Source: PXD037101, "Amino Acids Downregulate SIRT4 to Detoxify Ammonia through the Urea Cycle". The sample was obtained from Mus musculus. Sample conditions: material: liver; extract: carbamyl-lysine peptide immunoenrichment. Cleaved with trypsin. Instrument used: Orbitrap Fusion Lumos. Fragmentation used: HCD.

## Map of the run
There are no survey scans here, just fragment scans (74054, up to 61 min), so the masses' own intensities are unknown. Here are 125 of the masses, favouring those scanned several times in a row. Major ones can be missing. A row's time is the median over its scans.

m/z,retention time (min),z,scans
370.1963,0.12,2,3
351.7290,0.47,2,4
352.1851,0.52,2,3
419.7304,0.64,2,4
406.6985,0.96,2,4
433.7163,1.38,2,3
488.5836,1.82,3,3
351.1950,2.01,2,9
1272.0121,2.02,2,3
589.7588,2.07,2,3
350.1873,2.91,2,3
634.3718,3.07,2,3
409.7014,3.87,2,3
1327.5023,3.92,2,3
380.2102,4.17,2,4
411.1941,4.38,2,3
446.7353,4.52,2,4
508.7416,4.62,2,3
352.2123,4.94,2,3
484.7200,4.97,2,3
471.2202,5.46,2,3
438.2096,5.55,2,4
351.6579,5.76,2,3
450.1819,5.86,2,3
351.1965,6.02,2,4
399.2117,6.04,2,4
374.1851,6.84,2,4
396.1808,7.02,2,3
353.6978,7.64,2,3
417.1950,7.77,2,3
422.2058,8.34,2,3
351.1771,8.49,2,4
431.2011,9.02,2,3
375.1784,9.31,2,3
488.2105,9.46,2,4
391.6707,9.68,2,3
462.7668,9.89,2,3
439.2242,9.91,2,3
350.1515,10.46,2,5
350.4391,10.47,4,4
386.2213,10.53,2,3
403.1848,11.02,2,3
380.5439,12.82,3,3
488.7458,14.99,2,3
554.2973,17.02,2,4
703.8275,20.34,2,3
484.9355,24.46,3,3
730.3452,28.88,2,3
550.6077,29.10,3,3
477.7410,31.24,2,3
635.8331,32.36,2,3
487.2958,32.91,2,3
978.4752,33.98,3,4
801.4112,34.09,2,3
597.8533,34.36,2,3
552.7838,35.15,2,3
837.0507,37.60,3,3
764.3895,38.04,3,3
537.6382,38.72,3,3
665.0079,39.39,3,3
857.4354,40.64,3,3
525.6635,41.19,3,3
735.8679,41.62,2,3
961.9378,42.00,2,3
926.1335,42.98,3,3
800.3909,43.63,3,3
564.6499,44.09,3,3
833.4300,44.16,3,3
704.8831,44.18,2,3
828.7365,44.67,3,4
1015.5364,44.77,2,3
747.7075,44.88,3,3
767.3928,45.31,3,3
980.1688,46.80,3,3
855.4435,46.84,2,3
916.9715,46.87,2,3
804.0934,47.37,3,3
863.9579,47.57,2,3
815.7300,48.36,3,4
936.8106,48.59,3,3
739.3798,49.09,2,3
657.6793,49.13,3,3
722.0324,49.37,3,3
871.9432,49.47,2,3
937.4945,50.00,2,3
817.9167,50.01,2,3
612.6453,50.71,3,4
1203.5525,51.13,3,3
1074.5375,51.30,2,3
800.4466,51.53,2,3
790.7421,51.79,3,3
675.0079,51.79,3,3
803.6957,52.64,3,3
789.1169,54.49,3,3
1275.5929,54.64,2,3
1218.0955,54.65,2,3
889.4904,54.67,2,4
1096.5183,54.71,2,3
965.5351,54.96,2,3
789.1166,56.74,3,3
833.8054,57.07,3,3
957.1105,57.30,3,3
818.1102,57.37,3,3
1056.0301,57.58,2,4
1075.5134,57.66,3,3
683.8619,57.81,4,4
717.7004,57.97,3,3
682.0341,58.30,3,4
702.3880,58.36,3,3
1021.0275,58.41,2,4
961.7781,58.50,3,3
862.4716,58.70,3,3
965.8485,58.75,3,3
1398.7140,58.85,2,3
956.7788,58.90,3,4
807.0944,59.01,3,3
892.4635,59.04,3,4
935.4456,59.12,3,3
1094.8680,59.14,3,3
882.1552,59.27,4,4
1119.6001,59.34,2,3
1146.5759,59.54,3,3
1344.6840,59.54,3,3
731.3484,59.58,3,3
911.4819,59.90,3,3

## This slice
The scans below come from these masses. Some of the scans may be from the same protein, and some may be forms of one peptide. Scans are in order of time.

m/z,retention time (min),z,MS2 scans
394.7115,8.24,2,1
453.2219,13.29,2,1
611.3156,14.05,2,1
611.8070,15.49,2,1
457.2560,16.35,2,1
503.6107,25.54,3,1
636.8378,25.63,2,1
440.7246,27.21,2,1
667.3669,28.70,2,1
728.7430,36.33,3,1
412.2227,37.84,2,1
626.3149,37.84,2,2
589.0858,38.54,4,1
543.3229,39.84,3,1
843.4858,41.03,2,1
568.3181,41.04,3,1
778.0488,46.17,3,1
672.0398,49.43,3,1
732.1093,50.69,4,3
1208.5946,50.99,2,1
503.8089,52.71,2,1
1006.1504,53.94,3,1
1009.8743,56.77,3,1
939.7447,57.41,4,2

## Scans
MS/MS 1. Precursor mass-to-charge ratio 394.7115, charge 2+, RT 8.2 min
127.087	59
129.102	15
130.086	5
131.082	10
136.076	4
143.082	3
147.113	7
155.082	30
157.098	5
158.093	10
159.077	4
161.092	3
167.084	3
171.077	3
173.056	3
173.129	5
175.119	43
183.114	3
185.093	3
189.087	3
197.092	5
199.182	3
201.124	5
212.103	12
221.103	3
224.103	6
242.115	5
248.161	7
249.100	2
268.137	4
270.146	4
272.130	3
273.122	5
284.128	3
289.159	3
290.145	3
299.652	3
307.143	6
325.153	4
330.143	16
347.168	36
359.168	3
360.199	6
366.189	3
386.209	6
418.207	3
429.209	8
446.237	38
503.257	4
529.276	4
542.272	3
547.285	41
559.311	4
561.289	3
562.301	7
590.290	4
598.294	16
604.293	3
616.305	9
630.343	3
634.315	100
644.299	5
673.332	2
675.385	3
Annotated peaks:
  147.11 y1
  248.16 y2
  360.20 y7++
  212.10 b3
  129.10 y1-H2O
  130.09 y1-NH3
  559.31 y5-H2O
  630.34 y6-H2O
Peptide: S[-18.0106]AAETVTK (20%); else SAAET[-18.0106]VTK (10%); else SAAE[-18.0106]TVTK (5%); else another sequence or form (65%)
Positional isomers that this scan does not fully resolve.
From: 10 kDa heat shock protein, mitochondrial (Hspe1, Q64433), if the peptide is right

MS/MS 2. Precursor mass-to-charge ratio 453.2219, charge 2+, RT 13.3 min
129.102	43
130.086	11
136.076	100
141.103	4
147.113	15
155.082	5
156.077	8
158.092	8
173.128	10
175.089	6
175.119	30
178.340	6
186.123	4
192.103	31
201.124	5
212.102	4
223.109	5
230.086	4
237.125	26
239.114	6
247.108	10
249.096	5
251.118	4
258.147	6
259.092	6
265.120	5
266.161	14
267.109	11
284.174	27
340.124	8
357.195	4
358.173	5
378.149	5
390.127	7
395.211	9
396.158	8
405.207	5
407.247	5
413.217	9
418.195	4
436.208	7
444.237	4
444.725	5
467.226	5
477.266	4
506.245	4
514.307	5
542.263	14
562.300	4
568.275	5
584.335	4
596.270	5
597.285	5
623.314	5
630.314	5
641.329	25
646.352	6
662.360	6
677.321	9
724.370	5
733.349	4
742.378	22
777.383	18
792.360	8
Annotated peaks:
  147.11 y1
  284.17 y2
  413.22 y3
  542.26 y4
  641.33 y5
  742.38 y6
  265.12 b2
  129.10 y1-H2O
  130.09 y1-NH3
  266.16 y2-H2O
  395.21 y3-H2O
  623.31 y5-H2O
  724.37 y6-H2O
  247.11 b2-H2O
  237.13 a2
  173.13 TV-CO internal
  201.12 TV internal
  239.11 EH-CO internal
  259.09 EE internal
  267.11 EH internal
  136.08 immonium Y
Peptide: YTVEEHK (99%)
From: GTPase IMAP family member 4 (Gimap4, Q99JY3)

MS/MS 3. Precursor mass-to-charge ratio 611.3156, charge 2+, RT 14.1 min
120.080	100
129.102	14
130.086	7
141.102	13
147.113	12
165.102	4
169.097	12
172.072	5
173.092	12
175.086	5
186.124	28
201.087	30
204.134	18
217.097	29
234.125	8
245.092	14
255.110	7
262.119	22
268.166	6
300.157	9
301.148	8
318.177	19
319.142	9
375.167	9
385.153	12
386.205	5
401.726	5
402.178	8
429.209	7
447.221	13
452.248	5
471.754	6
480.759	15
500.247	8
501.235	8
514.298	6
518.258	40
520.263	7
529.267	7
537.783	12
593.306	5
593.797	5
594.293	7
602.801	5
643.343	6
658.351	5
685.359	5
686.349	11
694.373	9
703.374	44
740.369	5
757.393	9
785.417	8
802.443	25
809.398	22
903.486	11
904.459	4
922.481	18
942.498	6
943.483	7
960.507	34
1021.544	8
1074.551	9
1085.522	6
Annotated peaks:
  147.11 y1
  204.13 y2
  318.18 y3
  447.22 y4
  518.26 y5
  703.37 y6
  802.44 y7
  401.73 y7++
  903.49 y8
  452.25 y8++
  960.51 y9
  480.76 y9++
  1074.55 y10
  537.78 y10++
  262.12 b2
  319.14 b3
  904.46 b8
  129.10 y1-H2O
  130.09 y1-NH3
  186.12 y2-H2O
  301.15 y3-NH3
  429.21 y4-H2O
  500.25 y5-H2O
  501.24 y5-NH3
  685.36 y6-H2O
  785.42 y7-NH3
  942.50 y9-H2O
  943.48 y9-NH3
  471.75 y9-H2O++
  245.09 b2-NH3
  402.18 b4-H2O
  757.39 b7-H2O
  234.13 a2
  602.80 p-NH3++
  172.07 NG internal
  173.09 AE-CO internal
  201.09 AE internal
  386.21 K[+57.0215]AE internal
  120.08 immonium F
Peptide: FNGTVK[+57.0215]AENGK (90%)
From: Glyceraldehyde-3-phosphate dehydrogenase (Gapdh, P16858)

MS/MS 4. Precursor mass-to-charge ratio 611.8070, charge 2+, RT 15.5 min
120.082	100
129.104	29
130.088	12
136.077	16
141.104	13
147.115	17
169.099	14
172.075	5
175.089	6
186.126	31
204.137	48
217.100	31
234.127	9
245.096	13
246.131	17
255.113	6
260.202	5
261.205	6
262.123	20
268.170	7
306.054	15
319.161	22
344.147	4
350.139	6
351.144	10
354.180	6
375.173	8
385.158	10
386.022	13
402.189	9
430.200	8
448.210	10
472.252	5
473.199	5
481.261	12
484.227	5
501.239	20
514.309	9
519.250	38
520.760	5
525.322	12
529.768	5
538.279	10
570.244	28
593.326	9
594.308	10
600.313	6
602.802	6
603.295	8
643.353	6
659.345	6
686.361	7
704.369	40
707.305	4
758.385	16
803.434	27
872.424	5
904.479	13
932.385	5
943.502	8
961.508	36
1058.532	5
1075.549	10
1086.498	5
Against scan 3, the neutral mass is about 0.98 Da heavier. Recurring here: scan 3's b2, y1 and y2. Shifted by that mass, divided by the ion's charge: scan 3's y6 to 704.37, y7 to 803.43, y8 to 904.48, y9 to 961.51, y9++ to 481.26.
Annotated peaks:
  147.12 y1
  204.14 y2
  704.37 y6
  803.43 y7
  904.48 y8
  961.51 y9
  481.26 y9++
  1075.55 y10
  538.28 y10++
  262.12 b2
  129.10 y1-H2O
  130.09 y1-NH3
  186.13 y2-H2O
  430.20 y4-NH3
  501.24 y5-NH3
  686.36 y6-H2O
  943.50 y9-H2O
  472.25 y9-H2O++
  1058.53 y10-NH3
  529.77 y10-NH3++
  245.10 b2-NH3
  758.39 b7-H2O
  234.13 a2
  602.80 p-H2O++
  603.30 p-NH3++
  172.08 NG internal
  120.08 immonium F
Peptide: FNGTVK[+58.0055]AENGK (70%); else another sequence or form (30%)
From: Glyceraldehyde-3-phosphate dehydrogenase (Gapdh, P16858), if the peptide is right

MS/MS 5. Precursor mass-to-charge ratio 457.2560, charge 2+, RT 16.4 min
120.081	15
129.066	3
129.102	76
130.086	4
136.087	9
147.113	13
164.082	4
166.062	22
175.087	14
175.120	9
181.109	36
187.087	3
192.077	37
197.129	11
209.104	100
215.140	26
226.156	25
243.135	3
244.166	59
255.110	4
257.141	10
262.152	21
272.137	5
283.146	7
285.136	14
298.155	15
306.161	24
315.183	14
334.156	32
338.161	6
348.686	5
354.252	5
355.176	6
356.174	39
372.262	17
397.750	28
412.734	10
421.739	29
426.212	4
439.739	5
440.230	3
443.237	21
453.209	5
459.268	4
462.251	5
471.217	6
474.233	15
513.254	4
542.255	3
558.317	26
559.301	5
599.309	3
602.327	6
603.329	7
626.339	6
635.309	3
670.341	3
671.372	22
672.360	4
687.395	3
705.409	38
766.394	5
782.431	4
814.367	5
Annotated peaks:
  147.11 y1
  244.17 y2
  372.26 y3
  705.41 y5
  421.74 y6++
  209.10 b2
  356.17 b3
  542.26 b4
  670.34 b5
  129.10 y1-H2O
  130.09 y1-NH3
  226.16 y2-H2O
  354.25 y3-H2O
  338.16 b3-H2O
  181.11 a2
  462.25 FWK internal
  471.22 HFW internal
  559.30 FWKP internal
  599.31 HFWK internal
  120.08 immonium F
Peptide: AHFWKPK (99%)
From: Hepatic sodium/bile acid cotransporter (Slc10a1, O08705)

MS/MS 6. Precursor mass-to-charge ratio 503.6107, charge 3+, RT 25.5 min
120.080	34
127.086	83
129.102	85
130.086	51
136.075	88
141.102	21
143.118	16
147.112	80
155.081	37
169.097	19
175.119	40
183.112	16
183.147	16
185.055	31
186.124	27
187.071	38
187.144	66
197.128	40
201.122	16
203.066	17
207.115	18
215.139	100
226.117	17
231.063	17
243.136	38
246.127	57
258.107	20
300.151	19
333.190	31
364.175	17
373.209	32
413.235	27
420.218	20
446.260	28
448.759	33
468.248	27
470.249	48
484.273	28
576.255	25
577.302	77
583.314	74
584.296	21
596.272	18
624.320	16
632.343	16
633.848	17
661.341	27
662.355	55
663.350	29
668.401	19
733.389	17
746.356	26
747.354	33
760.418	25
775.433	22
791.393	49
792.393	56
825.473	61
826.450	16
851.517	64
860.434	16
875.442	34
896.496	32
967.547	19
Annotated peaks:
  175.12 y1
  333.19 y3
  470.25 y4
  825.47 y7
  896.50 y8
  448.76 y8++
  967.55 y9
  484.27 y9++
  577.30 y11++
  633.85 y12++
  243.14 b2
  413.24 b4
  215.14 a2
  258.11 GEA internal
Peptide: ELIGEAAGK[+57.0215]LHTGR (70%); else another sequence or form (30%)
From: Argininosuccinate lyase (Asl, Q91YI0), if the peptide is right

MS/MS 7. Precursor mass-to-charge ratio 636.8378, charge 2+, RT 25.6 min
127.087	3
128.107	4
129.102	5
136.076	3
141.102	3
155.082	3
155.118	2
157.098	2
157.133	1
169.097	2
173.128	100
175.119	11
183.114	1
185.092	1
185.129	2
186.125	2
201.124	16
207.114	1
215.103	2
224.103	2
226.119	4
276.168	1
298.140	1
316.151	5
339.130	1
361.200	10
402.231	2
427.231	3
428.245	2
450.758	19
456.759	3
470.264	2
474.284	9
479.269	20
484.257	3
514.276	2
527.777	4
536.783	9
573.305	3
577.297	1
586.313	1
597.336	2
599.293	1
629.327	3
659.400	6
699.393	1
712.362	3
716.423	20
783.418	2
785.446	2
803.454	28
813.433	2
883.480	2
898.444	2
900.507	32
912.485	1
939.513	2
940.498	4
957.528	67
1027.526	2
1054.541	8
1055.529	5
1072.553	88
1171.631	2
Annotated peaks:
  175.12 y1
  361.20 y2
  474.28 y3
  659.40 y4
  716.42 y5
  803.45 y6
  402.23 y6++
  900.51 y7
  450.76 y7++
  957.53 y8
  479.27 y8++
  1072.55 y9
  536.78 y9++
  1171.63 y10
  586.31 y10++
  201.12 b2
  316.15 b3
  912.49 b9
  699.39 y5-NH3
  785.45 y6-H2O
  883.48 y7-NH3
  939.51 y8-H2O
  940.50 y8-NH3
  470.26 y8-H2O++
  1054.54 y9-H2O
  1055.53 y9-NH3
  527.78 y9-H2O++
  183.11 b2-H2O
  298.14 b3-H2O
  173.13 a2
  127.09 GP-CO internal
  155.08 GP internal
  157.10 PS-CO internal
  185.09 PS internal
  215.10 VD internal
  427.23 PSGK[+57.0215] internal
Peptide: TVDGPSGK[+57.0215]LWR (90%)
From: Glyceraldehyde-3-phosphate dehydrogenase (Gapdh, P16858)

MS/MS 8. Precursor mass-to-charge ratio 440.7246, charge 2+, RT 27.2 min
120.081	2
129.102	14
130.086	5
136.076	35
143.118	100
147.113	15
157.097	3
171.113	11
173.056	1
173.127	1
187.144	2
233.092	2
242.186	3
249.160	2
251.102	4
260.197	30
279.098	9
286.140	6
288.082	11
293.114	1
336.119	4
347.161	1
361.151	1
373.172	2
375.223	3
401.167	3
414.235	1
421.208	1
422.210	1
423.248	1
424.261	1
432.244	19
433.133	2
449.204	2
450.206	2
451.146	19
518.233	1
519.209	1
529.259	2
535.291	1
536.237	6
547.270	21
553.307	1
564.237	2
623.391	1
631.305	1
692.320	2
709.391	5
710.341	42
Annotated peaks:
  147.11 y1
  260.20 y2
  375.22 y3
  432.24 y4
  547.27 y5
  710.34 y6
  171.11 b2
  449.20 b4
  129.10 y1-H2O
  130.09 y1-NH3
  242.19 y2-H2O
  414.24 y4-H2O
  529.26 y5-H2O
  692.32 y6-H2O
  347.16 y6-NH3++
  143.12 a2
  421.21 a4
  173.06 DG internal
  251.10 YD-CO internal
  279.10 YD internal
  286.14 GDL internal
  288.08 DGD internal
  336.12 YDG internal
  401.17 DGDL internal
  451.15 YDGD internal
  136.08 immonium Y
Peptide: GIYDGDLK (99%)
From: Hepatic sodium/bile acid cotransporter (Slc10a1, O08705)

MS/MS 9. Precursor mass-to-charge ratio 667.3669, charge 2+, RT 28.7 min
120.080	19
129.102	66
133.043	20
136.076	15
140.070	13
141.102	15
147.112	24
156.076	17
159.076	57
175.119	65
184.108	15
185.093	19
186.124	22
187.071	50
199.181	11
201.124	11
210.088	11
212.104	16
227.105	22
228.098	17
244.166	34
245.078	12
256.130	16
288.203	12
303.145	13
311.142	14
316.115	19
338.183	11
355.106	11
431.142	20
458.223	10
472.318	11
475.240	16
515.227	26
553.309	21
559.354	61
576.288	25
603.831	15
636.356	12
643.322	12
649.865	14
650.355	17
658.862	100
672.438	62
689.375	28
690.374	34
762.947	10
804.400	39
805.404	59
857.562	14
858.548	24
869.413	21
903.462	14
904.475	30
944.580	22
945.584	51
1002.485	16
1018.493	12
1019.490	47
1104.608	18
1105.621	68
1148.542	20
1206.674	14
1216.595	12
Annotated peaks:
  175.12 y1
  288.20 y2
  472.32 y4
  559.35 y5
  672.44 y6
  857.56 y7
  944.58 y8
  1104.61 y9
  212.10 b2-H2O
  458.22 b8-H2O++
  658.86 p-NH3++
  133.04 immonium C(cam)
Peptide: QTC[+57.0215]SK[+57.0215]LSALLR (75%); else another sequence or form (25%)
From: Argininosuccinate lyase (Asl, Q91YI0), if the peptide is right

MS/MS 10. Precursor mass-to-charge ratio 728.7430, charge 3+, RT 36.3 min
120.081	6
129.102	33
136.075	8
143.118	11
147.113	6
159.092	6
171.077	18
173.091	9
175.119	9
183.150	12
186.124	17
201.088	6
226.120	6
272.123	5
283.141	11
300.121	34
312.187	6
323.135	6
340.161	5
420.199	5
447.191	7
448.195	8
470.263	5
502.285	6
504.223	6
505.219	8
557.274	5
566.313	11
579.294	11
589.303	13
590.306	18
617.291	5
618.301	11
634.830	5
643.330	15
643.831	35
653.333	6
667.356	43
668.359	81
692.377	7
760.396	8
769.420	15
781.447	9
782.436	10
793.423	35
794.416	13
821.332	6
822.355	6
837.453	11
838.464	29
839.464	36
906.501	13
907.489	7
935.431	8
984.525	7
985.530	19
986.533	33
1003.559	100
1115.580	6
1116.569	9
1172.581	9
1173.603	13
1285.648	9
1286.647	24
Annotated peaks:
  175.12 y1
  579.29 y4
  692.38 y5
  793.42 y6
  906.50 y7
  1003.56 y8
  502.29 y8++
  201.09 b2
  557.27 b5
  769.42 b7
  986.53 y8-NH3
  653.33 b6-NH3
  173.09 a2
  120.08 immonium F
Peptide: AENGK[+57.0215]LVINGKPITIFQER (70%); else another sequence or form (30%)
From: Glyceraldehyde-3-phosphate dehydrogenase (Gapdh, P16858), if the peptide is right

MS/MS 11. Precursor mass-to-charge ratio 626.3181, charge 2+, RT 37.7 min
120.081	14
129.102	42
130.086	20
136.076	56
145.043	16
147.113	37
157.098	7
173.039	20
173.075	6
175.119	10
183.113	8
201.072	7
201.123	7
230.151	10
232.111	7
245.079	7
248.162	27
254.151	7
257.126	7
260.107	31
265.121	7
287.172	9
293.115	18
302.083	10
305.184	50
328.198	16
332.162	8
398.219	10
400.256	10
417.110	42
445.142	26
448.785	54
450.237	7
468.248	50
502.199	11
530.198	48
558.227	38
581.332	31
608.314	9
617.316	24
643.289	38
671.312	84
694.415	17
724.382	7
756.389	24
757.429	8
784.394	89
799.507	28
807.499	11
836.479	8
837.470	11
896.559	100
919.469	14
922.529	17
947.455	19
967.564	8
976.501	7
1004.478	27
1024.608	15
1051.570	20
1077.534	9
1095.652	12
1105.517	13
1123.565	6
Annotated peaks: -
Peptide: not identified

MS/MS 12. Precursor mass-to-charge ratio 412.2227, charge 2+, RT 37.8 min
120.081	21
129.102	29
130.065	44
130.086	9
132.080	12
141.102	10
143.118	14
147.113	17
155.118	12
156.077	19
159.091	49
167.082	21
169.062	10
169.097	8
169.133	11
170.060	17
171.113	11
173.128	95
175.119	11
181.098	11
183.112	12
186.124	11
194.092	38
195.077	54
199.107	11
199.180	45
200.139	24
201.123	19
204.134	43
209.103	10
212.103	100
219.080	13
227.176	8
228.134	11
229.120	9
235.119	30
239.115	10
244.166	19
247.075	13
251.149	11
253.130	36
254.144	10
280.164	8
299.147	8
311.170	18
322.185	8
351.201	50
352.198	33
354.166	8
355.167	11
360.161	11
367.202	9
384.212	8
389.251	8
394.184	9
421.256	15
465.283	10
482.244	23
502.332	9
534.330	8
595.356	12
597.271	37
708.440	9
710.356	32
Annotated peaks:
  147.11 y1
  204.13 y2
  351.20 y3
  482.24 y4
  597.27 y5
  710.36 y6
  227.18 b2
  129.10 y1-H2O
  130.09 y1-NH3
  186.12 y2-H2O
  199.18 a2
  360.16 LDM internal
  120.08 immonium F
Peptide: ILDMFGK (99%)
From: GTPase IMAP family member 4 (Gimap4, Q99JY3)

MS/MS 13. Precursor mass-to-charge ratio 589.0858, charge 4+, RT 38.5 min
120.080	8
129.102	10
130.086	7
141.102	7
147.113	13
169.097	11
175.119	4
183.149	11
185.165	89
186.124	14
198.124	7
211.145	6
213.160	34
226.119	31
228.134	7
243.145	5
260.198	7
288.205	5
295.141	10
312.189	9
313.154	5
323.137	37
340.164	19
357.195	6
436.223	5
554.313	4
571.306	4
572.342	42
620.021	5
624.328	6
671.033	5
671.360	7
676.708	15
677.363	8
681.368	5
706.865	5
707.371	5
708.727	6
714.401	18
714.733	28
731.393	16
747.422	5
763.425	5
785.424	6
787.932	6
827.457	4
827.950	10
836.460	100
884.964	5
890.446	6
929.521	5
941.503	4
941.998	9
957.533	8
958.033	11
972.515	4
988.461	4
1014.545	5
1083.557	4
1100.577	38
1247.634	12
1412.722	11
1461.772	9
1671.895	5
Annotated peaks:
  147.11 y1
  260.20 y2
  572.34 y5
  972.52 y8
  1100.58 y9
  1247.63 y10
  624.33 y10++
  1461.77 y12
  731.39 y12++
  787.93 y13++
  1671.90 y14
  836.46 y14++
  957.53 y16++
  1014.55 y17++
  676.71 y17+++
  714.40 y18+++
  747.42 y19+++
  213.16 b2
  129.10 y1-H2O
  130.09 y1-NH3
  1083.56 y9-NH3
  827.46 y14-H2O++
  827.95 y14-NH3++
  185.17 a2
  183.15 PI-CO internal
  211.15 PI internal
  228.13 IN internal
  243.15 GK[+57.0215] internal
  295.14 PTN-H2O internal
  313.15 PTN internal
  120.08 immonium F
  714.73 y18+++ M+1
  958.03 y16++ M+1
Peptide: LVINGK[+57.0215]PITIFQERDPTNIK (75%); else another sequence or form (25%)
From: Glyceraldehyde-3-phosphate dehydrogenase (Gapdh, P16858), if the peptide is right

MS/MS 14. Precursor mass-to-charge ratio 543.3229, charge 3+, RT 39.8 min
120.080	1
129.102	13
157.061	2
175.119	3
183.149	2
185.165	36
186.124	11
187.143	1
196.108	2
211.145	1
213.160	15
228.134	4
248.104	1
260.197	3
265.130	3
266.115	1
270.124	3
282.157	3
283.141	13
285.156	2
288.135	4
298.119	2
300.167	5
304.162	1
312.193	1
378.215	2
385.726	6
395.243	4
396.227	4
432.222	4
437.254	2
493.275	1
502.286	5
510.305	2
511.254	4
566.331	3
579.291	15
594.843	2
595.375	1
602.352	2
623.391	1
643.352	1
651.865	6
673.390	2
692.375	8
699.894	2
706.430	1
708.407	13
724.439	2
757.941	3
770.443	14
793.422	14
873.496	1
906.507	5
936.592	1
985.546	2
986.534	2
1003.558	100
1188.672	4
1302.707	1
Annotated peaks:
  175.12 y1
  304.16 y2
  432.22 y3
  579.29 y4
  692.38 y5
  793.42 y6
  906.51 y7
  1003.56 y8
  502.29 y8++
  566.33 y9++
  1188.67 y10
  594.84 y10++
  1302.71 y11
  651.87 y11++
  708.41 y12++
  757.94 y13++
  213.16 b2
  936.59 b9
  985.55 y8-H2O
  986.53 y8-NH3
  493.28 y8-H2O++
  643.35 y11-NH3++
  699.89 y12-NH3++
  185.17 a2
  183.15 PI-CO internal
  186.12 GK internal
  211.15 PI internal
  228.13 IN internal
  285.16 ING internal
  300.17 NGK internal
  312.19 PIT internal
  120.08 immonium F
Peptide: LVINGKPITIFQER (99%)
From: Glyceraldehyde-3-phosphate dehydrogenase (Gapdh, P16858)

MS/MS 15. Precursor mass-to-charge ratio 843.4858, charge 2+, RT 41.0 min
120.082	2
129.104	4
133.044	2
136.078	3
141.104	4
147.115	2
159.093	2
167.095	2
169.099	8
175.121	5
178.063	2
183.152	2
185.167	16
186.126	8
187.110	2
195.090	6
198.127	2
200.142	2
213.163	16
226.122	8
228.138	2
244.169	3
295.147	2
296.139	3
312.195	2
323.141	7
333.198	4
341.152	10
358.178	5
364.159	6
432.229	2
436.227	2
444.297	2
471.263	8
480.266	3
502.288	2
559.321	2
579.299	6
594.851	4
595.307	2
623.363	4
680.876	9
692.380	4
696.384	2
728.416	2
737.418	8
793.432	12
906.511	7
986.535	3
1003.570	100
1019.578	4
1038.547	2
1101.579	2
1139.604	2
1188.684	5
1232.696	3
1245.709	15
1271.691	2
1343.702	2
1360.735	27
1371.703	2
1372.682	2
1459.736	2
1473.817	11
Annotated peaks: -
Peptide: unassigned

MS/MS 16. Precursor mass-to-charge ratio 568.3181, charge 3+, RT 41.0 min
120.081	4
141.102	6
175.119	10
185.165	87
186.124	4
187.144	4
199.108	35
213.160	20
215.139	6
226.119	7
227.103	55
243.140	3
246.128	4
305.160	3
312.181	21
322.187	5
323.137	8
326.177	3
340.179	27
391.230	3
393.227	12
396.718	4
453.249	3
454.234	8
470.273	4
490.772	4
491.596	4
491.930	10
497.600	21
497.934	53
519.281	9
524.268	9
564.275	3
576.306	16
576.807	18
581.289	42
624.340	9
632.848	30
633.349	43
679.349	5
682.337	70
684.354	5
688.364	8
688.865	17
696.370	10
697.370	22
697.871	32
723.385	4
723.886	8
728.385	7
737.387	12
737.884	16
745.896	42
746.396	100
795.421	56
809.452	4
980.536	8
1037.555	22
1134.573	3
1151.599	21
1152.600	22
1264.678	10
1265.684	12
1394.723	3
Annotated peaks:
  175.12 y1
  322.19 y2
  393.23 y3
  524.27 y4
  581.29 y5
  682.34 y6
  795.42 y7
  980.54 y8
  490.77 y8++
  1037.56 y9
  519.28 y9++
  1151.60 y10
  576.31 y10++
  1264.68 y11
  632.85 y11++
  697.37 y12++
  745.90 y13++
  497.60 y13+++
  213.16 b2
  305.16 y2-NH3
  1134.57 y10-NH3
  624.34 y11-NH3++
  688.36 y12-H2O++
  688.87 y12-NH3++
  737.39 y13-NH3++
  185.17 a2
  187.14 LT-CO internal
  199.11 PE-CO internal
  215.14 LT internal
  227.10 PE internal
  454.23 PELN internal
  470.27 LNGK[+57.0215] internal
  696.37 PELNGK[+57.0215] internal
  120.08 immonium F
  576.81 y10++ M+1
  633.35 y11++ M+1
  697.87 y12++ M+1
  737.88 y13-NH3++ M+1
  1152.60 y10 M+1
  1265.68 y11 M+1
Peptide: VIPELNGK[+57.0215]LTGMAFR (90%)
From: Glyceraldehyde-3-phosphate dehydrogenase (Gapdh, P16858)

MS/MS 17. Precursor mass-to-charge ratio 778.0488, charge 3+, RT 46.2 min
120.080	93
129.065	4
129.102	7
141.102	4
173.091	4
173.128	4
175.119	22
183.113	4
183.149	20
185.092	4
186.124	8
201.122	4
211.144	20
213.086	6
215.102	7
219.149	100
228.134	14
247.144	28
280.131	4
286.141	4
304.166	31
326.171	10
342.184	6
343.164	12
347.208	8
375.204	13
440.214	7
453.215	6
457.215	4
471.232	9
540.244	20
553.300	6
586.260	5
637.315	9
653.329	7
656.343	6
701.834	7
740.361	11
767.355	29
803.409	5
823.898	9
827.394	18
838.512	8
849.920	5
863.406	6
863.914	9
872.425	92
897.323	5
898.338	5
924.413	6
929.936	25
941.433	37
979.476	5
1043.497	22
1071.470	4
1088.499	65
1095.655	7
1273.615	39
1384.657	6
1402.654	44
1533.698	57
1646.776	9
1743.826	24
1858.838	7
Annotated peaks:
  175.12 y1
  453.22 y3
  540.24 y4
  653.33 y5
  740.36 y6
  827.39 y7
  941.43 y8
  1088.50 y9
  1273.62 y10
  637.32 y10++
  1402.65 y11
  701.83 y11++
  1533.70 y12
  767.36 y12++
  1646.78 y13
  823.90 y13++
  1743.83 y14
  872.43 y14++
  1858.84 y15
  929.94 y15++
  979.48 y16++
  1043.50 y18++
  247.14 b2
  304.17 b3
  375.20 b4
  924.41 y8-NH3
  1071.47 y9-NH3
  1384.66 y11-H2O
  863.41 y14-H2O++
  863.91 y14-NH3++
  219.15 a2
  347.21 a4
  129.07 GA internal
  173.13 SI-CO internal
  183.11 SI-H2O internal
  183.15 PI-CO internal
  185.09 DP-CO internal
  201.12 SI internal
  211.14 PI internal
  213.09 DP internal
  215.10 VD internal
  228.13 VGA internal
  286.14 AVD internal
  326.17 DPI internal
  342.18 PIM internal
  343.16 GAVD internal
  457.22 DPIM internal
  656.34 PIMEK[+57.0215] internal
  803.41 PIMEK[+57.0215]F internal
  120.08 immonium F
Peptide: FVGAVDPIMEK[+57.0215]FNSSISYDR (90%)
From: Argininosuccinate lyase (Asl, Q91YI0)

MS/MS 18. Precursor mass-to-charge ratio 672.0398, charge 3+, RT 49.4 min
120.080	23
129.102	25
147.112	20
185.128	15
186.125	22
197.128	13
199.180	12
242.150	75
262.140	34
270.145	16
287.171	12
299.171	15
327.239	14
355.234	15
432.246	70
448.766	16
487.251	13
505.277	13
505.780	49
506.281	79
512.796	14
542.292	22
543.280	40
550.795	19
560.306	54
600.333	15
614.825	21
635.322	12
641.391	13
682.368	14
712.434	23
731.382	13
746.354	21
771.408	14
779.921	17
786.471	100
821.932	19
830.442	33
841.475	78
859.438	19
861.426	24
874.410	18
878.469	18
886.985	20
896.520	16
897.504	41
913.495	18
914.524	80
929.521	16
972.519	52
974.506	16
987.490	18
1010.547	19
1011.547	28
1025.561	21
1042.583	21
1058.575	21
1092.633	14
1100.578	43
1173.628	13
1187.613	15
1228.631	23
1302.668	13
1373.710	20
Annotated peaks:
  147.11 y1
  262.14 y2
  432.25 y4
  560.31 y5
  786.47 y7
  914.52 y8
  1042.58 y9
  1173.63 y10
  1302.67 y11
  1373.71 y12
  779.92 y13++
  830.44 y14++
  886.99 y15++
  242.15 b3
  355.23 b4
  641.39 b6
  712.43 b7
  841.48 b8
  972.52 b9
  1100.58 b10
  550.80 b10++
  1228.63 b11
  614.83 b11++
  129.10 y1-H2O
  542.29 y5-H2O
  543.28 y5-NH3
  896.52 y8-H2O
  897.50 y8-NH3
  448.77 y8-H2O++
  1025.56 y9-NH3
  512.80 y9-H2O++
  771.41 y13-NH3++
  821.93 y14-NH3++
  878.47 y15-NH3++
  327.24 a4
  287.17 TK[+57.0215] internal
  299.17 LQG internal
  487.25 TK[+57.0215]AE internal
Peptide: AGLLTK[+57.0215]AEMQQILQGLDK (90%)
From: Argininosuccinate lyase (Asl, Q91YI0)

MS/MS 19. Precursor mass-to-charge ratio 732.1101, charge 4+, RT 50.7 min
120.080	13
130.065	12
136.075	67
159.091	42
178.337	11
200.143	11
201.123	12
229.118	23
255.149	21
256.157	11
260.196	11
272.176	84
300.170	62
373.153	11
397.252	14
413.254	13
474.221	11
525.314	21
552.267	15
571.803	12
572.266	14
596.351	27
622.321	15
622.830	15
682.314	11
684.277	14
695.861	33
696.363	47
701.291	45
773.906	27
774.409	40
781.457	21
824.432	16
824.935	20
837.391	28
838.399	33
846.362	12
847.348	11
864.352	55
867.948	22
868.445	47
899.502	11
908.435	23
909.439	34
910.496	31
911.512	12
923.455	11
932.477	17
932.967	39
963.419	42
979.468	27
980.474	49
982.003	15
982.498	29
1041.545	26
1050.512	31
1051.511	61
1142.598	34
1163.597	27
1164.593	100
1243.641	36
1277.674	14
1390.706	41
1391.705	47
Annotated peaks:
  260.20 y2
  397.25 y3
  525.31 y5
  596.35 y6
  781.46 y7
  910.50 y8
  1041.55 y9
  1142.60 y10
  571.80 y10++
  1243.64 y11
  622.32 y11++
  1390.71 y12
  695.86 y12++
  773.91 y14++
  824.43 y15++
  867.95 y16++
  932.48 y17++
  982.00 y18++
  373.15 b3
  701.29 b7
  864.35 b8
  963.42 b9
  923.46 y17-H2O++
  120.08 immonium F
  136.08 immonium Y
  159.09 immonium W
  696.36 y12++ M+1
  774.41 y14++ M+1
  824.94 y15++ M+1
  982.50 y18++ M+1
  1391.71 y12 M+1
Peptide: WGEAGAEYVVESTGVFTTMEK[+57.0215]AGAHLK (90%)
From: Glyceraldehyde-3-phosphate dehydrogenase (Gapdh, P16858)

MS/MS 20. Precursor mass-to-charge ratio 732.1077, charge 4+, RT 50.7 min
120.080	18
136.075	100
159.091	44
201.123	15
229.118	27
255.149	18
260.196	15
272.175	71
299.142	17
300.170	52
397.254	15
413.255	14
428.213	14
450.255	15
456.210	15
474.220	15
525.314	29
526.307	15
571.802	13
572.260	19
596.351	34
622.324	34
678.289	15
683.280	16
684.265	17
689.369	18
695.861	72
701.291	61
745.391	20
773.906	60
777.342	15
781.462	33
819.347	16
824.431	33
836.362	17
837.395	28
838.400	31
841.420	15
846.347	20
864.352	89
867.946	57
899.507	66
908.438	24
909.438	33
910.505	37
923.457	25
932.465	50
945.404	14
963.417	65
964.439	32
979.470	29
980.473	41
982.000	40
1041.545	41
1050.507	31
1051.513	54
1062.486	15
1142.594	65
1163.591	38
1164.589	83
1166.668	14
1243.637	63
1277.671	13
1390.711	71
The same precursor as scan 19 and at about the same time. Recurring here: that scan's y11++, y12, y12++, y14++, y15++, y16++, y17++ and y18++.
Annotated peaks:
  260.20 y2
  397.25 y3
  525.31 y5
  596.35 y6
  781.46 y7
  910.51 y8
  1041.55 y9
  1142.59 y10
  571.80 y10++
  1243.64 y11
  622.32 y11++
  1390.71 y12
  695.86 y12++
  745.39 y13++
  773.91 y14++
  824.43 y15++
  867.95 y16++
  932.47 y17++
  982.00 y18++
  701.29 b7
  864.35 b8
  963.42 b9
  1062.49 b10
  923.46 y17-H2O++
  683.28 b7-H2O
  846.35 b8-H2O
  945.40 b9-H2O
  201.12 VE-CO internal
  229.12 VE internal
  120.08 immonium F
  136.08 immonium Y
  159.09 immonium W
Peptide: WGEAGAEYVVESTGVFTTMEK[+57.0215]AGAHLK (90%)
From: Glyceraldehyde-3-phosphate dehydrogenase (Gapdh, P16858)

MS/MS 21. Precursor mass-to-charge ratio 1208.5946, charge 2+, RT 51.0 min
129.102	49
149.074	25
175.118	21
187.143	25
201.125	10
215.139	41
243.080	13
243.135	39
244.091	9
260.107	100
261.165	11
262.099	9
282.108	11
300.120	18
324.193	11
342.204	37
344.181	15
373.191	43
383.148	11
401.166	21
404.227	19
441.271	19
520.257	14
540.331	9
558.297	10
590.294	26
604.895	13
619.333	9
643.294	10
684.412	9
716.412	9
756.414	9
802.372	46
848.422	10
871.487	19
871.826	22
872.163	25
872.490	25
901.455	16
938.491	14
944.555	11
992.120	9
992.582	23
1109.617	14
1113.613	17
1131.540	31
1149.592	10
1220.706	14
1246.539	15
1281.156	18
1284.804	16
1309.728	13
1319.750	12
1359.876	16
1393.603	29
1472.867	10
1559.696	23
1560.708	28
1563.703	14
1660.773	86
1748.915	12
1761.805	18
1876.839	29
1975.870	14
Annotated peaks:
  175.12 y1
  404.23 y3
  590.29 y5
  802.37 y7
  901.46 y8
  1131.54 y10
  1246.54 y11
  1393.60 y12
  1563.70 y14
  1660.77 y15
  1761.81 y16
  1876.84 y17
  243.14 b2
  342.20 b3
  441.27 b4
  540.33 b5
  756.41 b7
  324.19 b3-H2O
  215.14 a2
Peptide: ELVVVDTPGIFDTEVPDADTQR (99%)
From: GTPase IMAP family member 4 (Gimap4, Q99JY3)

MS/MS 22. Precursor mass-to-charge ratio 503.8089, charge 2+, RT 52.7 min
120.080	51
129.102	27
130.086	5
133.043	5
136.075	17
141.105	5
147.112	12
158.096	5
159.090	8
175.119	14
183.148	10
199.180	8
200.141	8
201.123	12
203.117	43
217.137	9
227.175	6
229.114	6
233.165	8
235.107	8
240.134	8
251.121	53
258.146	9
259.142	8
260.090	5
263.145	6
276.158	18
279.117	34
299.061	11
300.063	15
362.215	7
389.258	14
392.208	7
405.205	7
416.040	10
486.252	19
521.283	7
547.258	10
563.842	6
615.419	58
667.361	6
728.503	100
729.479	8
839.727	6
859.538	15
Annotated peaks:
  175.12 y1
  389.26 y3
  615.42 y5
  728.50 y6
  859.54 y7
  279.12 b2
  392.21 b3
  259.14 y2-NH3
  251.12 a2
  199.18 IL-CO internal
  227.18 IL internal
  120.08 immonium F
Peptide: FMILLLTR (98%)
From: GTPase IMAP family member 4 (Gimap4, Q99JY3)

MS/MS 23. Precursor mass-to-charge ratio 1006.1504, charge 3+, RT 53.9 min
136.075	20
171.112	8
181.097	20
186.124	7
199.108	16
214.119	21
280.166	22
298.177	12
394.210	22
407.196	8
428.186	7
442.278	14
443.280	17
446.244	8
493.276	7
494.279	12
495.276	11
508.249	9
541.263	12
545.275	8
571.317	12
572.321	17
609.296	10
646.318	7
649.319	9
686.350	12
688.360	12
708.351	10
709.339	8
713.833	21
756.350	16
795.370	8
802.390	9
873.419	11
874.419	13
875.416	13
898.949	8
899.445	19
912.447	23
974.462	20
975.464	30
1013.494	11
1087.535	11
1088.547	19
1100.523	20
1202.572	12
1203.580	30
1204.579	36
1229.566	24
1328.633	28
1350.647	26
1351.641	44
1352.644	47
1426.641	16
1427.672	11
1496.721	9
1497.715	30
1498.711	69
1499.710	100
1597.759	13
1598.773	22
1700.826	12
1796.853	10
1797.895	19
Annotated peaks:
  407.20 y3
  508.25 y4
  609.30 y5
  756.35 y6
  1013.49 y9
  1100.52 y10
  1229.57 y11
  1328.63 y12
  428.19 b4
  541.26 b5
  912.45 b7
  649.32 b12++
  1426.64 b13
  713.83 b13++
  795.37 b14++
  1204.58 b22++
  709.34 b6-NH3
  136.08 immonium Y
Peptide: DPTNIK[+57.0215]WGEAGAEYVVESTGVFTTMEK (70%); else another sequence or form (30%)
From: Glyceraldehyde-3-phosphate dehydrogenase (Gapdh, P16858), if the peptide is right

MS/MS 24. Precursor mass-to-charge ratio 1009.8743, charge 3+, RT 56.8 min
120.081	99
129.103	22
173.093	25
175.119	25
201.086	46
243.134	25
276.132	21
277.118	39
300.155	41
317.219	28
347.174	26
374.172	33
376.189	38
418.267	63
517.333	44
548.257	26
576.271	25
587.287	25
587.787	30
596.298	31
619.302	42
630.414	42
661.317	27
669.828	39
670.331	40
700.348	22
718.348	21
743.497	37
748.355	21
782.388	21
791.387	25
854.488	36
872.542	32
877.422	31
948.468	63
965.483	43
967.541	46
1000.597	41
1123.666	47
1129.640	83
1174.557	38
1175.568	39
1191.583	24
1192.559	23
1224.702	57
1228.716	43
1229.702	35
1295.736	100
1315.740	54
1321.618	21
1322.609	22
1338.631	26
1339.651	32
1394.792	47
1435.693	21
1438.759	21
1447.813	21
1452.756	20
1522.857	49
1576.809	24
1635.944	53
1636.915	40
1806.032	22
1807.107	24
Annotated peaks:
  175.12 y1
  854.49 y7
  1123.67 y10
  1224.70 y11
  1295.74 y12
  1394.79 y13
  1522.86 y14
  1635.94 y15
  1806.03 y17
  201.09 b2
  300.16 b3
  576.27 b5
  173.09 a2
  376.19 VFE internal
  120.08 immonium F
Peptide: EAVFEVSDTMIAVLQVATGVISTLQIHR (90%)
From: Argininosuccinate lyase (Asl, Q91YI0)
Looks chimeric with: QFAPIHAEAPEFIEMSVEQEILVTGIK (3+), giving b2 276.13, y3 317.22, y4 418.27, y5 517.33, y6 630.41, y7 743.50, y8 872.54, b9 965.48, y9 1000.60, y10 1129.64, b11 1191.58, y11 1228.72, y12 1315.74

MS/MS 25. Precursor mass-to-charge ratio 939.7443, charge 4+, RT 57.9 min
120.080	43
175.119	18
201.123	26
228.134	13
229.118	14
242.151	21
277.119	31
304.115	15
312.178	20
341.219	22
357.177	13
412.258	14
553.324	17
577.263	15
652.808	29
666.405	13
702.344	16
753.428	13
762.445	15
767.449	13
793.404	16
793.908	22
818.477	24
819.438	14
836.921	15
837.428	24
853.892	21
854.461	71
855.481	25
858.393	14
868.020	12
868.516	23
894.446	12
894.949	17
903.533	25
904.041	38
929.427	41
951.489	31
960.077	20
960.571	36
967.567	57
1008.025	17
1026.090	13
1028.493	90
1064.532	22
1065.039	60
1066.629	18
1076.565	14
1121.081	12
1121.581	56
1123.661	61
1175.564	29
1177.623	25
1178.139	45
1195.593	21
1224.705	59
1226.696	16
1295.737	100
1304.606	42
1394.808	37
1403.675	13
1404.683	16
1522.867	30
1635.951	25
Against scan 24, this peptide measures about 728.35 Da heavier. Shared peaks include scan 24's y1, y10, y11, y12, y13, y14 and y15. Shifted by that mass: that scan's b2 to 929.43 (b8 here), b3 to 1028.49 (b9 here), b5 to 1304.61 (b11 here).
Annotated peaks:
  175.12 y1
  312.18 y2
  553.32 y4
  666.41 y5
  767.45 y6
  967.57 y8
  1066.63 y9
  1123.66 y10
  1224.71 y11
  1295.74 y12
  1394.81 y13
  1522.87 y14
  1635.95 y15
  818.48 y15++
  868.02 y16++
  903.53 y17++
  960.08 y18++
  1226.70 y23++
  229.12 b2
  357.18 b3
  858.39 b7
  929.43 b8
  1028.49 b9
  1175.56 b10
  1304.61 b11
  652.81 b11++
  1403.68 b12
  702.34 b12++
  853.89 b15++
  753.43 y14-NH3++
  201.12 a2
  228.13 QV internal
  242.15 LQ internal
  277.12 FE internal
  304.12 SDT internal
  341.22 VLQ internal
  412.26 AVLQ internal
  120.08 immonium F
  868.52 y16++ M+1
  904.04 y17++ M+1
  960.57 y18++ M+1
  1404.68 b12 M+1
Peptide: DLQEDKEAVFEVSDTMIAVLQVATGVISTLQIHR (99%)
From: Argininosuccinate lyase (Asl, Q91YI0)

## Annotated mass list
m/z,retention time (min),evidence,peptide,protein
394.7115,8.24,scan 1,S[-18.0106]AAETVTK (only a guess),"Hspe1, if the peptide is right"
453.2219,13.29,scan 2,YTVEEHK,Gimap4
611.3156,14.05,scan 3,FNGTVK[+57.0215]AENGK,Gapdh
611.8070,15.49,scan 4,FNGTVK[+58.0055]AENGK (uncertain),"Gapdh, if the peptide is right"
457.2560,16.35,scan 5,AHFWKPK,Slc10a1
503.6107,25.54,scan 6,ELIGEAAGK[+57.0215]LHTGR (uncertain),"Asl, if the peptide is right"
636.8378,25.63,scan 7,TVDGPSGK[+57.0215]LWR,Gapdh
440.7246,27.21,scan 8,GIYDGDLK,Slc10a1
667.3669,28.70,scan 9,QTC[+57.0215]SK[+57.0215]LSALLR (uncertain),"Asl, if the peptide is right"
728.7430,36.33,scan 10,AENGK[+57.0215]LVINGKPITIFQER (uncertain),"Gapdh, if the peptide is right"
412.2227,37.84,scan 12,ILDMFGK,Gimap4
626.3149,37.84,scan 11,unknown,-
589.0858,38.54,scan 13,LVINGK[+57.0215]PITIFQERDPTNIK (uncertain),"Gapdh, if the peptide is right"
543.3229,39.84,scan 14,LVINGKPITIFQER,Gapdh
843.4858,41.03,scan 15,unknown,-
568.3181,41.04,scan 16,VIPELNGK[+57.0215]LTGMAFR,Gapdh
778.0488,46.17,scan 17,FVGAVDPIMEK[+57.0215]FNSSISYDR,Asl
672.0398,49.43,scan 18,AGLLTK[+57.0215]AEMQQILQGLDK,Asl
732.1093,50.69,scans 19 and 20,WGEAGAEYVVESTGVFTTMEK[+57.0215]AGAHLK,Gapdh
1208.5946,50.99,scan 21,ELVVVDTPGIFDTEVPDADTQR,Gimap4
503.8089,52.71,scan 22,FMILLLTR,Gimap4
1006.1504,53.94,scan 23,DPTNIK[+57.0215]WGEAGAEYVVESTGVFTTMEK (uncertain),"Gapdh, if the peptide is right"
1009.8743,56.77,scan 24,EAVFEVSDTMIAVLQVATGVISTLQIHR,Asl
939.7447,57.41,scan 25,DLQEDKEAVFEVSDTMIAVLQVATGVISTLQIHR,Asl

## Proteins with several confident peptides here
- Scans 2, 12, 21 and 22: 4 peptides of GTPase IMAP family member 4 (Gimap4, Q99JY3). These scans cover residues 80-101, 126-132, 137-143 and 148-155 of its 328 residues.
- Scans 3, 7, 14, 16, 19 and 20: 5 peptides of Glyceraldehyde-3-phosphate dehydrogenase (Gapdh, P16858). These scans cover residues 54-78, 85-111, 185-195 and 218-232 of its 333 residues. Scans 4, 10, 13 and 23 may belong here too.
- Scans 5 and 8: 2 peptides of Hepatic sodium/bile acid cotransporter (Slc10a1, O08705). These scans cover residues 53-59 and 144-151 of its 362 residues.
- Scans 17, 18, 24 and 25: 4 peptides of Argininosuccinate lyase (Asl, Q91YI0). These scans cover residues 13-32, 52-69 and 324-357 of its 464 residues. Scans 6 and 9 may belong here too.